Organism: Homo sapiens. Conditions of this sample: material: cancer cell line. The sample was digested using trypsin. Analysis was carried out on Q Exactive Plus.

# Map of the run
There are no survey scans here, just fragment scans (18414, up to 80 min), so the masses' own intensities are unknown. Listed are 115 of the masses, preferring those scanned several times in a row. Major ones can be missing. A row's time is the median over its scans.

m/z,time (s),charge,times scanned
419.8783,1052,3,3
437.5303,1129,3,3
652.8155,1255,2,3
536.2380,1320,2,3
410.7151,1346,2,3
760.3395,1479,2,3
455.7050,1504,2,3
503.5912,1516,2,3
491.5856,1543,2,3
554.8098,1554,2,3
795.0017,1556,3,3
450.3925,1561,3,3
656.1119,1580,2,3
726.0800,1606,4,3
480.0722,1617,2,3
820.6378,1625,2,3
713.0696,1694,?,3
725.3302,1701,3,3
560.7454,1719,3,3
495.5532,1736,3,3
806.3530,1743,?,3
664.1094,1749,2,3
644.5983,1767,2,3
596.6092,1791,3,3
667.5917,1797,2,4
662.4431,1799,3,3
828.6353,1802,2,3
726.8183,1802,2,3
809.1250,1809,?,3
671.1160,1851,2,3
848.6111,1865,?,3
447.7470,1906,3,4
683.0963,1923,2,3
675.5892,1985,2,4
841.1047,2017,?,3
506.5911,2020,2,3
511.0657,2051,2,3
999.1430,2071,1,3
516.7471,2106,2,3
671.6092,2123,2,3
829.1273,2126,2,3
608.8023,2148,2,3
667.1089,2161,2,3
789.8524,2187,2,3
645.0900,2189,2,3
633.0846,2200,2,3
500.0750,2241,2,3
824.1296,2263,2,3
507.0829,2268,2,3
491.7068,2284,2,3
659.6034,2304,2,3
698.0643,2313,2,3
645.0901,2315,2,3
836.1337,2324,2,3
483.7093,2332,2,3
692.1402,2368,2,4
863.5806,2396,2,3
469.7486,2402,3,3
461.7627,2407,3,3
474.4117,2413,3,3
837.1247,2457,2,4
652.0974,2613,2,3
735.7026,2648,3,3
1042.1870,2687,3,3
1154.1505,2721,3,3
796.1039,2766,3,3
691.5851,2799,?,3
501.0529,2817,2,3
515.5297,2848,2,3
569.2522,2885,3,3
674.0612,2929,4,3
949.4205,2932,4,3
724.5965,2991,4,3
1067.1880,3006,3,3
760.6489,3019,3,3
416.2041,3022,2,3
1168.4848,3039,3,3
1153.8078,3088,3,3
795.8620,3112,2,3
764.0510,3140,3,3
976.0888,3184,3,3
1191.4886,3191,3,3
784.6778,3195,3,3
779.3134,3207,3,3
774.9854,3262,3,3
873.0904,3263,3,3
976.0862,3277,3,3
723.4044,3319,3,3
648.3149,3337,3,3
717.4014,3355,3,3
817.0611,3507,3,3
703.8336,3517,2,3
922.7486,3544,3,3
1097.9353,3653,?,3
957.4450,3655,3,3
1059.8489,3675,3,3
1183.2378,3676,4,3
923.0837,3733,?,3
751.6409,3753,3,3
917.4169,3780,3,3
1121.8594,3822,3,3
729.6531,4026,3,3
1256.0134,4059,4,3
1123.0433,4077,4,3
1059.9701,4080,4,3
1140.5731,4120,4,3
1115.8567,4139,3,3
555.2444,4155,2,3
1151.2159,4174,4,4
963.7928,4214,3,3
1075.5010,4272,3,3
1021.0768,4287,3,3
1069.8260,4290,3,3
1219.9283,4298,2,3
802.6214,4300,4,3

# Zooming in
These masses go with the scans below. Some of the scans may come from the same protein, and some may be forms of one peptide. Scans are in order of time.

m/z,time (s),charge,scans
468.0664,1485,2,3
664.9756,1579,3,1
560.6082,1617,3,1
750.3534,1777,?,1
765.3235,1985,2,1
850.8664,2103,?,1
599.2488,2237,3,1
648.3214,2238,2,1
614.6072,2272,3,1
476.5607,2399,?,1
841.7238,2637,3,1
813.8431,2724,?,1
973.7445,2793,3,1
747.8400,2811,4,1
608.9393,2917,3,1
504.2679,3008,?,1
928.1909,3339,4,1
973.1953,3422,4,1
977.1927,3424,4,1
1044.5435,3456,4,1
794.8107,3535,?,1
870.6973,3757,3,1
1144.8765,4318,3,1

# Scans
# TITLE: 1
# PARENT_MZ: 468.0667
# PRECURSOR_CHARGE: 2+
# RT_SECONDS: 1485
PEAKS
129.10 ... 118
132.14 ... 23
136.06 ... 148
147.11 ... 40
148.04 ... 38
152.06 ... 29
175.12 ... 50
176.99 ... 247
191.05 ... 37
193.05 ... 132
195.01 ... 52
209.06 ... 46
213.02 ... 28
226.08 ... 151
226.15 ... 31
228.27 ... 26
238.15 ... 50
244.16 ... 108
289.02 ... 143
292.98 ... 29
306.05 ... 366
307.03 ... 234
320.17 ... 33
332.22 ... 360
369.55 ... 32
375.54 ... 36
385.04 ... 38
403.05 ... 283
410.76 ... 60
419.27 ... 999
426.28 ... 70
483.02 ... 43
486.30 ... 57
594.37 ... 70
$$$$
Possible identities: none found

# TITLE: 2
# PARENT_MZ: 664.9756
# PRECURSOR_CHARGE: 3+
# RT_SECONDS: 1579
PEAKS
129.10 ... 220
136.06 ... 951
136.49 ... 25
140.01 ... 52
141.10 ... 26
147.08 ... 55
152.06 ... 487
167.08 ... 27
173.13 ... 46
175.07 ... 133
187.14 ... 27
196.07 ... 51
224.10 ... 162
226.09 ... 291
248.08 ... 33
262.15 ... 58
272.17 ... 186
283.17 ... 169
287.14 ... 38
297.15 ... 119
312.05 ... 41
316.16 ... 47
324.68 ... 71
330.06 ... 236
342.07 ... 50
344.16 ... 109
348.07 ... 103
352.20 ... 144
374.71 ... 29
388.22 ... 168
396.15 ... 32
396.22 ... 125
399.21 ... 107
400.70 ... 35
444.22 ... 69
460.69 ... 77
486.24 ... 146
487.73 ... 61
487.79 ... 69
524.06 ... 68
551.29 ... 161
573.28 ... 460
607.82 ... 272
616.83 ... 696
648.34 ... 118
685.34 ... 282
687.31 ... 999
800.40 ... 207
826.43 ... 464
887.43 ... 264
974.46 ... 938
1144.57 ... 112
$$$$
Possible identities:
- SSS(ph)PGKPQAVSSLNSSHSR - 0.95
Annotated peaks: {"147.08": "a(2)", "175.07": "b(2)", "262.15": "y(2)", "283.17": "internal PGK", "287.14": "y(5)^2", "297.15": "internal PQA", "342.07": "b(3)", "344.16": "y(6)^2", "396.22": "internal PQAV", "399.21": "y(3)", "400.70": "y(7)^2", "444.22": "y(8)^2", "460.69": "b(9)^2", "486.24": "y(4)", "487.73": "y(9)^2", "551.29": "y(16)^3", "573.28": "y(5)", "685.34": "y(13)^2", "687.31": "y(6)", "800.40": "y(7)", "826.43": "y(16)^2", "887.43": "y(8)", "974.46": "y(9)", "1144.57": "y(11)"}

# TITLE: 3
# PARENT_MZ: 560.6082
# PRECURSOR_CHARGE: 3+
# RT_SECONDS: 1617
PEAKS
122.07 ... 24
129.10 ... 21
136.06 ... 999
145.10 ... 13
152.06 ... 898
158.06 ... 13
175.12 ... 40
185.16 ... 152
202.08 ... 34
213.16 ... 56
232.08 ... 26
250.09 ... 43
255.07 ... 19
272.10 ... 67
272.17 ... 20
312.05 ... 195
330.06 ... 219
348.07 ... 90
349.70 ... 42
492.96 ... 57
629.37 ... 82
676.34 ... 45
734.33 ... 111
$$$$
Possible identities:
- VLTANSNPSS(ph)PSAAKR - 0.75
- VLTANS(ph)NPSSPSAAKR - 0.05
- something unlisted - 0.20
Same sequence; the site is what is uncertain.
Annotated peaks for the leading candidate: {"175.12": "y(1)", "185.16": "a(2)", "213.16": "b(2)", "349.70": "y(7)-H3PO4^2", "629.37": "y(6)", "734.33": "y(14)^2"}

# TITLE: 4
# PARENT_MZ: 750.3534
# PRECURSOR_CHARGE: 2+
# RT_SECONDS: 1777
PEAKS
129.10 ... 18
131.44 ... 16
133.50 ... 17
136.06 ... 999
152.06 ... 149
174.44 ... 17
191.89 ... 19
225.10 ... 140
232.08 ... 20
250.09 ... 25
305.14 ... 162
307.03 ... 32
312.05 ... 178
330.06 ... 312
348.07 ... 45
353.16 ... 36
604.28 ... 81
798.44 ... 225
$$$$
Possible identities:
- HSQPAT(ph)PTPLQSR - 0.85
- something unlisted - 0.15
Annotated peaks: {"225.10": "b(2)", "353.16": "b(3)", "604.28": "b(6)-H3PO4", "798.44": "y(7)"}

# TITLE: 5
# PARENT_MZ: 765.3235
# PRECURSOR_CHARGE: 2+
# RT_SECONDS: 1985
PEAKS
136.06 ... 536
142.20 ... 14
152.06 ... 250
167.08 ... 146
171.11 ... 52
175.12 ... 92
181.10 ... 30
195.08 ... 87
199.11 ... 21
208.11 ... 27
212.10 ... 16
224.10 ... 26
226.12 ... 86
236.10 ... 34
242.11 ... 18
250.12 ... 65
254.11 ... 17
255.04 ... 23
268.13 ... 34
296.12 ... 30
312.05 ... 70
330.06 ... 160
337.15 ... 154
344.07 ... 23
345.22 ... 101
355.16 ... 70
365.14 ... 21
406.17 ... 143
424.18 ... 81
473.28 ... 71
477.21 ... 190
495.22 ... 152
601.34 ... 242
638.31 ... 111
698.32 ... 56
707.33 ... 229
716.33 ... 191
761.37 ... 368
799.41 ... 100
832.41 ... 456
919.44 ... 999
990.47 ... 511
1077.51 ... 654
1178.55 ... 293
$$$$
Possible identities:
- SS(ph)PTSASAC(cam)GAQGLR - 0.70
- S(ph)SPTSASAC(cam)GAQGLR - 0.30
Same sequence; the site is what is uncertain.
Annotated peaks for the leading candidate: {"171.11": "internal GL", "175.12": "y(1)", "181.10": "internal PT-H2O", "199.11": "internal PT", "254.11": "b(3)-H3PO4", "255.04": "b(2)", "345.22": "y(3)", "355.16": "b(4)-H3PO4", "473.28": "y(4)", "601.34": "y(6)", "638.31": "y(13)^2", "716.33": "precursor-H3PO4^2", "761.37": "y(7)", "832.41": "y(8)", "919.44": "y(9)", "990.47": "y(10)", "1077.51": "y(11)", "1178.55": "y(12)"}

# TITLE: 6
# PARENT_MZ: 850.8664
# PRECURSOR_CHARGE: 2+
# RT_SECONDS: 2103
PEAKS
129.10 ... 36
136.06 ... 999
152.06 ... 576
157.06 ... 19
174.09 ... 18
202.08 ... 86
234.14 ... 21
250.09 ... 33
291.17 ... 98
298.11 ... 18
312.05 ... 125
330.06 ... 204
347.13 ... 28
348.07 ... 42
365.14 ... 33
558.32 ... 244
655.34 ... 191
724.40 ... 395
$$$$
Possible identities:
- NSYNNSQAPS(ph)PGLGSK - 0.90
Annotated peaks: {"129.10": "y(1)-H2O", "174.09": "a(2)", "202.08": "b(2)", "234.14": "y(2)", "291.17": "y(3)", "347.13": "b(3)-H2O", "365.14": "b(3)", "558.32": "y(6)", "724.40": "y(8)-H3PO4"}

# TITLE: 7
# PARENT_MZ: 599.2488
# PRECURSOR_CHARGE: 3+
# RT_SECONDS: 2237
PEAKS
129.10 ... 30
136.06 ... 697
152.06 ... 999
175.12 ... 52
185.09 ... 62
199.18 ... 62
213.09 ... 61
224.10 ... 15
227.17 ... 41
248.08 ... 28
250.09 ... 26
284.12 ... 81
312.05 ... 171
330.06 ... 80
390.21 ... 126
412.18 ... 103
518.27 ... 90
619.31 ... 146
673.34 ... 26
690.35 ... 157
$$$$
Possible identities:
- DPAQPM(ox)S(ph)PGEATQSGAR - 0.65
- DPAQPMS(ph)P(ox)GEATQSGAR - 0.30
Same sequence; the site is what is uncertain.
Annotated peaks for the leading candidate: {"175.12": "y(1)", "185.09": "a(2)", "213.09": "b(2)", "284.12": "b(3)", "390.21": "y(4)", "412.18": "b(4)", "518.27": "y(5)", "619.31": "y(6)", "690.35": "y(7)"}

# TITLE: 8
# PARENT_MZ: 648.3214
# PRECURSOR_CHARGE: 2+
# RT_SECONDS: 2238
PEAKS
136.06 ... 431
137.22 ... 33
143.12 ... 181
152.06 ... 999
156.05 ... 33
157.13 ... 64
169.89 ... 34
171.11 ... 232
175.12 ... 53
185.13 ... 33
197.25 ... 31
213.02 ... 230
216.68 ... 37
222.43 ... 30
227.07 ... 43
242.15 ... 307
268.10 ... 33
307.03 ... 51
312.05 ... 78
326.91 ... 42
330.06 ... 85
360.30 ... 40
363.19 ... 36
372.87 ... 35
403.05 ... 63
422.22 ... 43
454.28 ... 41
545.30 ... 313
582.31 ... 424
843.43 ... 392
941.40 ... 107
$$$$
Possible identities:
- AVAITQS(ph)PSSVR - 0.70
- AVAIT(ph)QSPSSVR - 0.20
Same sequence; the site is what is uncertain.
Annotated peaks for the leading candidate: {"143.12": "a(2)", "171.11": "b(2)", "175.12": "y(1)", "242.15": "b(3)", "422.22": "y(8)-H3PO4^2", "545.30": "y(5)", "843.43": "y(8)-H3PO4", "941.40": "y(8)"}

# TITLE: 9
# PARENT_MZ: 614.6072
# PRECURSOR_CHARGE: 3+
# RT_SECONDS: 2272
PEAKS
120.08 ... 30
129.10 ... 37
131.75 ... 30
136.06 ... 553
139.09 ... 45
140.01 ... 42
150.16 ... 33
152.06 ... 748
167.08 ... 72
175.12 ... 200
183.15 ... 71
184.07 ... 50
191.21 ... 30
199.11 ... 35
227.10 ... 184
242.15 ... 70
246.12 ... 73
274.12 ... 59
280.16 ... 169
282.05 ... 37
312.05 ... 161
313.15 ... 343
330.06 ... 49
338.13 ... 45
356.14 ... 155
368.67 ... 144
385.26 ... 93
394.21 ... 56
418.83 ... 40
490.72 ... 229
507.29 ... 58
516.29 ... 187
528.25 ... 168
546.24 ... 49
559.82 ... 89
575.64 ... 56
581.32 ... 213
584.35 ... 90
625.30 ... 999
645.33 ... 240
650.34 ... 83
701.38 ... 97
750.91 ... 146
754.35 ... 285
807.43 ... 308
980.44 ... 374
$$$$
Possible identities:
- GGS(ph)PIIQEPEEPSEHR - 0.99
Annotated peaks: {"175.12": "y(1)", "184.07": "b(3)-H3PO4", "199.11": "internal EP-CO", "227.10": "internal EP", "242.15": "internal IQ", "282.05": "b(3)", "313.15": "y(5)^2", "338.13": "internal EPE-H2O", "356.14": "internal EPE", "368.67": "y(6)-H2O^2", "394.21": "b(5)-H3PO4", "490.72": "y(8)^2", "507.29": "b(6)-H3PO4", "528.25": "y(4)", "546.24": "y(9)-H2O^2", "625.30": "y(5)", "754.35": "y(6)", "980.44": "y(8)"}

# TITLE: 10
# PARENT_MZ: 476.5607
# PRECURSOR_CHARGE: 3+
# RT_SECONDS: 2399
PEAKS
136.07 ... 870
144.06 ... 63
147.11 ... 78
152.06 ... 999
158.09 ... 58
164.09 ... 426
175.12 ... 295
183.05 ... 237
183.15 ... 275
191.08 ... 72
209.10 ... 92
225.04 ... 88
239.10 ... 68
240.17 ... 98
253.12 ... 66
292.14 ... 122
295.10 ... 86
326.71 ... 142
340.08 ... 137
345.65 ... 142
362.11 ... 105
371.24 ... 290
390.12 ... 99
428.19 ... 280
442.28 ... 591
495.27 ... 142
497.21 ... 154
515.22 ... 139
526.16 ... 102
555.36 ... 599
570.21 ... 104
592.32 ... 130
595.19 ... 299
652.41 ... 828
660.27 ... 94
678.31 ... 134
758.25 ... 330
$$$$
Possible identities:
- RS(ph)SDSYPLAPVR - 0.60
- RSS(ph)DSYPLAPVR - 0.35
Same sequence; the site is what is uncertain.
Annotated peaks for the leading candidate: {"158.09": "y(1)-NH3", "175.12": "y(1)", "326.71": "y(6)^2", "371.24": "y(3)", "428.19": "b(4)-H3PO4", "442.28": "y(4)", "515.22": "b(5)-H3PO4", "526.16": "b(4)", "555.36": "y(5)", "595.19": "b(5)-H2O", "652.41": "y(6)", "758.25": "b(6)-H2O"}

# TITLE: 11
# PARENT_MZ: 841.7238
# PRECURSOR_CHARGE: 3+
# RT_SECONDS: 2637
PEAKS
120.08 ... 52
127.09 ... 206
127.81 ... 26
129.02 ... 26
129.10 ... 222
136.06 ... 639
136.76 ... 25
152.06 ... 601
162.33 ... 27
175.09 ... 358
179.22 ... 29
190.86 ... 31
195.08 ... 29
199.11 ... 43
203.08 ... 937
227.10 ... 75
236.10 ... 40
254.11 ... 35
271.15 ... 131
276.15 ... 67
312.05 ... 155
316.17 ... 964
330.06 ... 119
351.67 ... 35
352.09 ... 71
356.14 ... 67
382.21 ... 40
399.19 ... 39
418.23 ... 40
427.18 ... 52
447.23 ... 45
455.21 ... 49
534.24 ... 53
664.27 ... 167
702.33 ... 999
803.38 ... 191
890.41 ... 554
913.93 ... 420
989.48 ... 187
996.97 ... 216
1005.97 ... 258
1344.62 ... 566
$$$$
Possible identities:
- AMIVPSS(ph)PSKTPEEVSTPAEEEK - 0.60
- AMIVPSSPSKT(ph)PEEVSTPAEEEK - 0.20
- AMIVPSSPS(ph)KTPEEVSTPAEEEK - 0.15
Same sequence; the site is what is uncertain.
Annotated peaks for the leading candidate: {"129.10": "y(1)-H2O", "175.09": "a(2)", "199.11": "internal TP", "203.08": "b(2)", "227.10": "internal PE", "276.15": "y(2)", "316.17": "b(3)", "351.67": "y(6)^2", "352.09": "internal PSS(ph)", "356.14": "internal PEE", "399.19": "internal TPAE", "427.18": "internal PAEE", "534.24": "y(4)", "664.27": "internal PSS(ph)PSK", "702.33": "y(6)", "803.38": "y(7)", "890.41": "y(8)", "913.93": "y(17)-H3PO4^2", "989.48": "y(9)", "1005.97": "y(19)-H3PO4^2", "1344.62": "y(12)"}

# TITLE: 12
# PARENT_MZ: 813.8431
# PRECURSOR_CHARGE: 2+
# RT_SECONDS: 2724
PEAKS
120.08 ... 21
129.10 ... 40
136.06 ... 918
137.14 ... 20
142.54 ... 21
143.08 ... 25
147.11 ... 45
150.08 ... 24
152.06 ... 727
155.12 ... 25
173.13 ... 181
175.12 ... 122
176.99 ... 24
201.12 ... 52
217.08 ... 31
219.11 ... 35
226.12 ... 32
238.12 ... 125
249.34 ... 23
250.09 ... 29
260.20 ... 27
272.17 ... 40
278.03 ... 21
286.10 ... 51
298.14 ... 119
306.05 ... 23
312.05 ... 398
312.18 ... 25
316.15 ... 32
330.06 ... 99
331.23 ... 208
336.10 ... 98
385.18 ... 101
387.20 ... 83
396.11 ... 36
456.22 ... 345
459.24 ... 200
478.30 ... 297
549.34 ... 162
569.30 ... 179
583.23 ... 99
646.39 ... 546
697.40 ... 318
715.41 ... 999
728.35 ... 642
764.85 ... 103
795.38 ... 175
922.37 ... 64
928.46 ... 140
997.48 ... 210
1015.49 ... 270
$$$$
Possible identities:
- SLDS(ph)ESISPGDFHR - 0.70
- S(ph)LDSESISPGDFHR - 0.20
- SLDSES(ph)ISPGDFHR - 0.05
Same sequence; the site is what is uncertain.
Annotated peaks for the leading candidate: {"120.08": "immonium F", "173.13": "a(2)", "175.12": "y(1)", "201.12": "b(2)", "298.14": "b(3)-H2O", "312.18": "y(2)", "316.15": "b(3)", "396.11": "internal LDS(ph)", "456.22": "y(8)-NH3^2", "459.24": "y(3)", "728.35": "y(6)", "764.85": "precursor-H3PO4^2", "928.46": "y(8)", "997.48": "y(9)-H2O", "1015.49": "y(9)"}

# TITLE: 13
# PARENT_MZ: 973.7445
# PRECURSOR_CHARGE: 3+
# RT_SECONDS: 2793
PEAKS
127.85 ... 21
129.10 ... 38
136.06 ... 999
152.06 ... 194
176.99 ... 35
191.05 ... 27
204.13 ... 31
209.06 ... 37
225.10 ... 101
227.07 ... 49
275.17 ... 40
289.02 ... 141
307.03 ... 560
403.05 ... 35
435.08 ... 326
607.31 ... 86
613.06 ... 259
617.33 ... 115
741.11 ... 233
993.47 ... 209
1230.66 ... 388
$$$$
Possible identities:
- SHSTGGLQDTGNQS(ph)PLVS(ph)PSAMSSSAAGK - 0.30
- SHS(ph)TGGLQDTGNQSPLVS(ph)PSAMSSSAAGK - 0.10
- SHST(ph)GGLQDTGNQSPLVS(ph)PSAMSSSAAGK - 0.05
- something unlisted - 0.55
Same sequence; the site is what is uncertain.
Annotated peaks for the leading candidate: {"129.10": "y(1)-H2O", "204.13": "y(2)", "225.10": "b(2)", "275.17": "y(3)", "607.31": "y(7)", "993.47": "y(11)"}

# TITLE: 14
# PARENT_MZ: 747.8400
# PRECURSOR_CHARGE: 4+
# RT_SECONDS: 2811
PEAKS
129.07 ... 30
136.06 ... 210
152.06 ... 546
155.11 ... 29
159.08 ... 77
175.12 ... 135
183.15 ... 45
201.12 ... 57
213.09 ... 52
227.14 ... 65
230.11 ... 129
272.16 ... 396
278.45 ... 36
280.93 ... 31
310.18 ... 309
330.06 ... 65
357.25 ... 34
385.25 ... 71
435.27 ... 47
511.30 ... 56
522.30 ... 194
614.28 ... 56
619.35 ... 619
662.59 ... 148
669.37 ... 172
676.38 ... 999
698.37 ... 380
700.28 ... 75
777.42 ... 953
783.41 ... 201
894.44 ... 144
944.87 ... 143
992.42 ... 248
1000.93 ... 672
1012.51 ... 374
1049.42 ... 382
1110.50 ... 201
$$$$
Possible identities:
- LPDSSNKIEEDRC(cam)SNS(ph)ADITGPSFIR - 0.45
- LPDSSNKIEEDRC(cam)S(ph)NSADITGPSFIR - 0.35
- LPDS(ph)SNKIEEDRC(cam)SNSADITGPSFIR - 0.05
- LPDSS(ph)NKIEEDRC(cam)SNSADITGPSFIR - 0.05
Same sequence; the site is what is uncertain.
Annotated peaks for the leading candidate: {"159.08": "internal TG", "175.12": "y(1)", "183.15": "a(2)", "213.09": "internal PD", "272.16": "internal ITG", "310.18": "y(5)^2", "435.27": "y(3)", "522.30": "y(4)", "614.28": "b(6)", "619.35": "y(5)", "676.38": "y(6)", "700.28": "b(18)^3", "777.42": "y(7)", "1000.93": "b(18)-H3PO4^2"}

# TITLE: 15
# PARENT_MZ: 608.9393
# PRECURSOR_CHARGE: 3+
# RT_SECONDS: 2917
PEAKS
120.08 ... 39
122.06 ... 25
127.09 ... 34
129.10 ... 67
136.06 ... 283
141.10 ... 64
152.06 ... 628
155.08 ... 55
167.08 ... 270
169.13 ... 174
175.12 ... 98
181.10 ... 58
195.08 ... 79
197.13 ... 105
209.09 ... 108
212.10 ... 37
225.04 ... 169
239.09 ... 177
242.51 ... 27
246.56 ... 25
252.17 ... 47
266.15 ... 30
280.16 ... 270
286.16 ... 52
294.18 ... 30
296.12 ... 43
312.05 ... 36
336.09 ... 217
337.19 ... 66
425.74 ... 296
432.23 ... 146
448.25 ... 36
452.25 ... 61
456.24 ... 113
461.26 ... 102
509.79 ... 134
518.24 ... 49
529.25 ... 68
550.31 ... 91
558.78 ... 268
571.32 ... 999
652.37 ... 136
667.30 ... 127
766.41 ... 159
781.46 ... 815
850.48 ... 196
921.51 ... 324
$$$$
Possible identities:
- EPPS(ph)PSETGPNSLGTFK - 0.55
- EPPSPSET(ph)GPNSLGTFK - 0.20
- EPPSPS(ph)ETGPNSLGTFK - 0.15
Same sequence; the site is what is uncertain.
Annotated peaks for the leading candidate: {"120.08": "immonium F", "129.10": "y(1)-H2O", "209.09": "b(2)-H2O", "294.18": "y(2)", "432.23": "y(8)^2", "452.25": "y(4)", "652.37": "y(6)", "766.41": "y(7)"}

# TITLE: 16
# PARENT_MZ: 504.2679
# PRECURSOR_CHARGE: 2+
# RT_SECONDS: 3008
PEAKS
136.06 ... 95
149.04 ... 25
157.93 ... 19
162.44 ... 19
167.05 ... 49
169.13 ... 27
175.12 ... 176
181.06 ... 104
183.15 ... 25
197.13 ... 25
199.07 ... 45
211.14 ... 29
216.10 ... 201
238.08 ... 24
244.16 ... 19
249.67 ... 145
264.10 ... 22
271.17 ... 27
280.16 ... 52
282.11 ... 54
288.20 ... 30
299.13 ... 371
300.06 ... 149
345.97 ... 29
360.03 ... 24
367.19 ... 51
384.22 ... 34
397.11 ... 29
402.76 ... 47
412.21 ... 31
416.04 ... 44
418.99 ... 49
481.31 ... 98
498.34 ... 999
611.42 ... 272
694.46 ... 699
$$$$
Possible identities:
- SQT(ph)LPIIR - 0.99
Annotated peaks: {"175.12": "y(1)", "183.15": "internal LP-CO", "199.07": "b(2)-NH3", "211.14": "internal LP", "216.10": "b(2)", "249.67": "y(4)^2", "271.17": "y(2)-NH3", "288.20": "y(2)", "299.13": "b(3)-H3PO4", "397.11": "b(3)", "412.21": "b(4)-H3PO4", "481.31": "y(4)-NH3", "498.34": "y(4)", "611.42": "y(5)", "694.46": "y(6)-H3PO4"}

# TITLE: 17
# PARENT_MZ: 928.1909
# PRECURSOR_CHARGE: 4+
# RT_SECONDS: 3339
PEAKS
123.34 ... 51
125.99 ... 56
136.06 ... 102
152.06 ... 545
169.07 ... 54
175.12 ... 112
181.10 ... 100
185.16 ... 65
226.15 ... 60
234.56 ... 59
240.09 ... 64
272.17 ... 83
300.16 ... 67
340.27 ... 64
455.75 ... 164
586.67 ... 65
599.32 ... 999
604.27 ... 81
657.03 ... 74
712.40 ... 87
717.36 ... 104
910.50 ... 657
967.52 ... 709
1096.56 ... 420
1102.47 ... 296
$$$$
Possible identities:
- SC(cam)LS(ph)PKPPQGQEQQGQEDEVVLVEGPTLPETPR - 0.35
- S(ph)C(cam)LSPKPPQGQEQQGQEDEVVLVEGPTLPETPR - 0.25
- something unlisted - 0.40
Same sequence; the site is what is uncertain.
Annotated peaks for the leading candidate: {"175.12": "y(1)", "226.15": "internal PK", "272.17": "y(2)", "300.16": "y(5)^2", "455.75": "y(8)^2", "599.32": "y(5)", "712.40": "y(6)", "910.50": "y(8)", "967.52": "y(9)", "1096.56": "y(10)"}

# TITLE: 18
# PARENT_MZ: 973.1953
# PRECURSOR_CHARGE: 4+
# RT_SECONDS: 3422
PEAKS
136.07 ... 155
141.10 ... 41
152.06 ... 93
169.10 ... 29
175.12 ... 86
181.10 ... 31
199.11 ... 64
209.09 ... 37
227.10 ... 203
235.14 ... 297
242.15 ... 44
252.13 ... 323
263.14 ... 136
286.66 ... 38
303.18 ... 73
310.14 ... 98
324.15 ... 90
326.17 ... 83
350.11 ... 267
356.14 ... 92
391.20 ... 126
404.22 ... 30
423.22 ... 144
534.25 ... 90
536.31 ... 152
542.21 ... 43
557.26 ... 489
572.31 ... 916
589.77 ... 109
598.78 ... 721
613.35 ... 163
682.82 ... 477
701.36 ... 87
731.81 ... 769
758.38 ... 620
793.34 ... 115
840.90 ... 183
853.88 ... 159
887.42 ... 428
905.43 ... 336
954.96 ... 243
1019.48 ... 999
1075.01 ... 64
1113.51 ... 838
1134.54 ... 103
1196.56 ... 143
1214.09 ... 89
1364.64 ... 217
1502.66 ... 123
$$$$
Possible identities:
- YVQPPEVIGPMRPEQFSDEVEPAT(ph)PEEGEPATQR - 0.90
Annotated peaks: {"136.07": "immonium Y", "141.10": "internal PA-CO", "169.10": "internal PA", "175.12": "y(1)", "199.11": "internal PE-CO", "209.09": "internal PE-H2O", "227.10": "internal PE", "235.14": "a(2)", "263.14": "b(2)", "286.66": "y(5)^2", "303.18": "y(2)", "324.15": "internal PPE", "326.17": "internal PEV", "350.11": "internal PAT(ph)", "356.14": "internal PEE", "391.20": "b(3)", "404.22": "y(3)", "423.22": "internal PPEV", "536.31": "internal PPEVI", "542.21": "internal PEEGE", "557.26": "y(10)^2", "572.31": "y(5)", "598.78": "y(11)-H3PO4^2", "682.82": "y(13)-H3PO4^2", "701.36": "y(6)", "731.81": "y(13)^2", "758.38": "y(7)", "887.42": "y(8)", "1113.51": "y(10)", "1196.56": "y(11)-H3PO4", "1364.64": "y(13)-H3PO4"}

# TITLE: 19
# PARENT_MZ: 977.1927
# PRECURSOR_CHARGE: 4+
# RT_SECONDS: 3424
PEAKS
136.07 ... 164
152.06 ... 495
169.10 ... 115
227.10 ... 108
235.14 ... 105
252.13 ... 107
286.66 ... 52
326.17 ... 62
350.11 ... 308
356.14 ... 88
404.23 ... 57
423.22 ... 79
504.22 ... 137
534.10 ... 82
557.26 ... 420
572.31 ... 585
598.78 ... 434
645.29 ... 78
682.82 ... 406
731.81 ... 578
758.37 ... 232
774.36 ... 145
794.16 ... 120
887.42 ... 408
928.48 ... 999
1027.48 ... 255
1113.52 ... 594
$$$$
Compared with scan 18, the neutral mass is about 15.99 Da heavier. The peaks in common include that scan's y(3), y(5), y(5)^2, y(7), y(8), y(10), y(10)^2 and y(13)^2.
Possible identities:
- YVQPPEVIGPM(ox)RPEQFSDEVEPAT(ph)PEEGEPATQR - 0.60
- something unlisted - 0.40
Annotated peaks: {"227.10": "internal PE", "235.14": "a(2)", "286.66": "y(5)^2", "326.17": "internal PEV", "350.11": "internal PAT(ph)", "356.14": "internal PEE", "404.23": "y(3)", "557.26": "y(10)^2", "572.31": "y(5)", "598.78": "y(11)-H3PO4^2", "682.82": "y(13)-H3PO4^2", "731.81": "y(13)^2", "758.37": "y(7)", "887.42": "y(8)", "1113.52": "y(10)"}

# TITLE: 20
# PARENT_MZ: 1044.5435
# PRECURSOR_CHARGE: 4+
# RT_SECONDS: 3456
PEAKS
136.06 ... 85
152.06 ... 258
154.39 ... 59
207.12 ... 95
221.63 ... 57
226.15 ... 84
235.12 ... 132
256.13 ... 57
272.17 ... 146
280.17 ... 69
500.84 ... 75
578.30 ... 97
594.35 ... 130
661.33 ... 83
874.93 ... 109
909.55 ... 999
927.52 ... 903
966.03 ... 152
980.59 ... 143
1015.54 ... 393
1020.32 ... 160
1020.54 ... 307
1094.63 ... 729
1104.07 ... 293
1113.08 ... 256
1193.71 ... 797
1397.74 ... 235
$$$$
Possible identities:
- KPGTPLPPPATS(ph)PSSPRPLS(ph)PVPHVNNVVNAPLSINIPR - 0.30
- KPGTPLPPPATSPSS(ph)PRPLS(ph)PVPHVNNVVNAPLSINIPR - 0.25
- KPGTPLPPPATS(ph)PSS(ph)PRPLSPVPHVNNVVNAPLSINIPR - 0.10
- KPGTPLPPPATSPS(ph)SPRPLS(ph)PVPHVNNVVNAPLSINIPR - 0.05
- something unlisted - 0.30
Same sequence; the site is what is uncertain.
Annotated peaks for the leading candidate: {"207.12": "internal PH-CO", "226.15": "b(2)", "235.12": "internal PH", "256.13": "internal PGT", "272.17": "y(2)", "594.35": "b(6)", "661.33": "b(13)^2", "874.93": "b(17)^2", "909.55": "y(8)", "927.52": "y(17)^2", "980.59": "y(9)", "1094.63": "y(10)", "1193.71": "y(11)", "1397.74": "b(15)-H3PO4"}

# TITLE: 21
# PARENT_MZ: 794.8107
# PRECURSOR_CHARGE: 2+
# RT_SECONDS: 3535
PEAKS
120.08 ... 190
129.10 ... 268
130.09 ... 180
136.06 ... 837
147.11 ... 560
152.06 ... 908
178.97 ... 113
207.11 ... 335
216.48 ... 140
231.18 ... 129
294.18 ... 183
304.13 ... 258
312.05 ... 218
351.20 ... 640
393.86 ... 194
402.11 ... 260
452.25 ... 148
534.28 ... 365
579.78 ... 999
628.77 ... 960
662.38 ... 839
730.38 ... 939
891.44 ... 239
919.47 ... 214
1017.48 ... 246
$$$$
Possible identities:
- AYS(ph)PTC(cam)S(ph)PTLGFK - 0.98
Annotated peaks: {"120.08": "immonium F", "129.10": "y(1)-H2O", "130.09": "y(1)-NH3", "147.11": "y(1)", "207.11": "a(2)", "294.18": "y(2)", "304.13": "b(3)-H3PO4", "351.20": "y(3)", "402.11": "b(3)", "628.77": "y(11)-H3PO4^2", "662.38": "y(6)", "891.44": "y(8)-H3PO4"}

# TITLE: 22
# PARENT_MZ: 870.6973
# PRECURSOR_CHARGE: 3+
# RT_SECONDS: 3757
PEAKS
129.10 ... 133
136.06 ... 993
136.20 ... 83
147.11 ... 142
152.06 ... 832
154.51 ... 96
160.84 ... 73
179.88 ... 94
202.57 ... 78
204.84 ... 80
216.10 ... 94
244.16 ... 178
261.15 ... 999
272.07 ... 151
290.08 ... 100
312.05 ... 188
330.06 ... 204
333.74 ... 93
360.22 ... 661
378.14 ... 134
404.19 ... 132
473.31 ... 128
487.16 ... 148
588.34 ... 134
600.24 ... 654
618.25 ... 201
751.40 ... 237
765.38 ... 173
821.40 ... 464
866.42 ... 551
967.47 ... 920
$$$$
Possible identities:
- EC(cam)TNILEGDES(ph)DSLTDYDIVGGK - 0.45
- EC(cam)TNILEGDESDS(ph)LTDYDIVGGK - 0.45
Same sequence; the site is what is uncertain.
Annotated peaks for the leading candidate: {"129.10": "y(1)-H2O", "147.11": "y(1)", "216.10": "internal TN", "261.15": "y(3)", "272.07": "b(2)-H2O", "290.08": "b(2)", "360.22": "y(4)", "487.16": "b(4)-H2O", "588.34": "y(6)", "600.24": "b(5)-H2O", "618.25": "b(5)", "751.40": "y(7)", "866.42": "y(8)", "967.47": "y(9)"}

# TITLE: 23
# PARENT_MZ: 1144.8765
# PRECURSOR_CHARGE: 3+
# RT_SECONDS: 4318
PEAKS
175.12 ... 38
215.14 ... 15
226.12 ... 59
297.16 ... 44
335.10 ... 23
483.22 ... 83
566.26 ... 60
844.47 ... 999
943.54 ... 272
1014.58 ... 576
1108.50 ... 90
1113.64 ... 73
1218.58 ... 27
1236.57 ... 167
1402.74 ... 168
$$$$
Possible identities:
- SC(cam)SPS(ph)PVSPQVQPQAADTISDSVAVPASLLGMR - 0.40
- SC(cam)SPSPVS(ph)PQVQPQAADTISDSVAVPASLLGMR - 0.35
- SC(cam)S(ph)PSPVSPQVQPQAADTISDSVAVPASLLGMR - 0.10
- something unlisted - 0.15
Same sequence; the site is what is uncertain.
Annotated peaks for the leading candidate: {"175.12": "y(1)", "215.14": "internal TI", "226.12": "internal PQ", "297.16": "internal PQA", "335.10": "b(3)", "483.22": "internal PQAAD", "844.47": "y(8)", "943.54": "y(9)", "1014.58": "y(10)", "1108.50": "b(11)-H3PO4", "1113.64": "y(11)", "1236.57": "b(12)-H3PO4", "1402.74": "y(14)"}

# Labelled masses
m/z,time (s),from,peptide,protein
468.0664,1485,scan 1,unlabelled,-
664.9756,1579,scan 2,SSS(ph)PGKPQAVSSLNSSHSR,AFF4
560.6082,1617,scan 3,VLTANSNPSS(ph)PSAAKR (uncertain),"MRGBP, if the peptide is right"
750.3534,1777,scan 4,HSQPAT(ph)PTPLQSR,PDLIM7
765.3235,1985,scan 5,SS(ph)PTSASAC(cam)GAQGLR (site uncertain),NAV3
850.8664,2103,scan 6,NSYNNSQAPS(ph)PGLGSK,AFF4
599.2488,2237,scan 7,DPAQPM(ox)S(ph)PGEATQSGAR (site uncertain),MYBBP1A
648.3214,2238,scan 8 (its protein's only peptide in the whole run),AVAITQS(ph)PSSVR (site uncertain),HIVEP1 (rests on one peptide)
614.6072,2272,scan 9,GGS(ph)PIIQEPEEPSEHR,ANK2
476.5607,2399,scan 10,RS(ph)SDSYPLAPVR (site uncertain),ARHGAP29
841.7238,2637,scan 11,AMIVPSS(ph)PSKTPEEVSTPAEEEK (site uncertain),ANK2
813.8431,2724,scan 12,SLDS(ph)ESISPGDFHR (site uncertain),ARHGAP29
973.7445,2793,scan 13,SHSTGGLQDTGNQS(ph)PLVS(ph)PSAMSSSAAGK (only a guess),"NAV3, if the peptide is right"
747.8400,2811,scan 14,LPDSSNKIEEDRC(cam)SNS(ph)ADITGPSFIR (site uncertain),ARHGAP29
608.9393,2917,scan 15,EPPS(ph)PSETGPNSLGTFK (site uncertain),ARHGAP29
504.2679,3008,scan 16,SQT(ph)LPIIR,DOCK10
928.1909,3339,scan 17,SC(cam)LS(ph)PKPPQGQEQQGQEDEVVLVEGPTLPETPR (only a guess),"NFATC2IP, if the peptide is right"
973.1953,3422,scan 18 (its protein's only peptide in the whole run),YVQPPEVIGPMRPEQFSDEVEPAT(ph)PEEGEPATQR,GAGE5 (or a close relative) (rests on one peptide)
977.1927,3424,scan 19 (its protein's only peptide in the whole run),YVQPPEVIGPM(ox)RPEQFSDEVEPAT(ph)PEEGEPATQR (uncertain),"GAGE5 (or a close relative), if the peptide is right (rests on one peptide)"
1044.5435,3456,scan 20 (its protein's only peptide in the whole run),KPGTPLPPPATS(ph)PSSPRPLS(ph)PVPHVNNVVNAPLSINIPR (only a guess),"PPP2R3A, if the peptide is right (rests on one peptide)"
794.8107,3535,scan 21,AYS(ph)PTC(cam)S(ph)PTLGFK,AHDC1
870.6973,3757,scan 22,EC(cam)TNILEGDES(ph)DSLTDYDIVGGK (site uncertain),DST
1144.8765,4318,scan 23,SC(cam)SPS(ph)PVSPQVQPQAADTISDSVAVPASLLGMR (site uncertain),ANLN

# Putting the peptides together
- Scans 2 and 6: 2 peptides of AF4/FMR2 family member 4 (AFF4, Q9UHB7). These scans cover residues 178-196 and 1034-1049 of its 1163 residues.
- Scans 9 and 11: 2 peptides of Ankyrin-2 (ANK2, Q01484). These scans cover residues 3787-3809 and 3821-3836 of its 3957 residues.
- Scans 10, 12, 14 and 15: 4 peptides of Rho GTPase-activating protein 29 (ARHGAP29, Q52LW3). These scans cover residues 506-531, 552-565, 586-602 and 1142-1153 of its 1261 residues.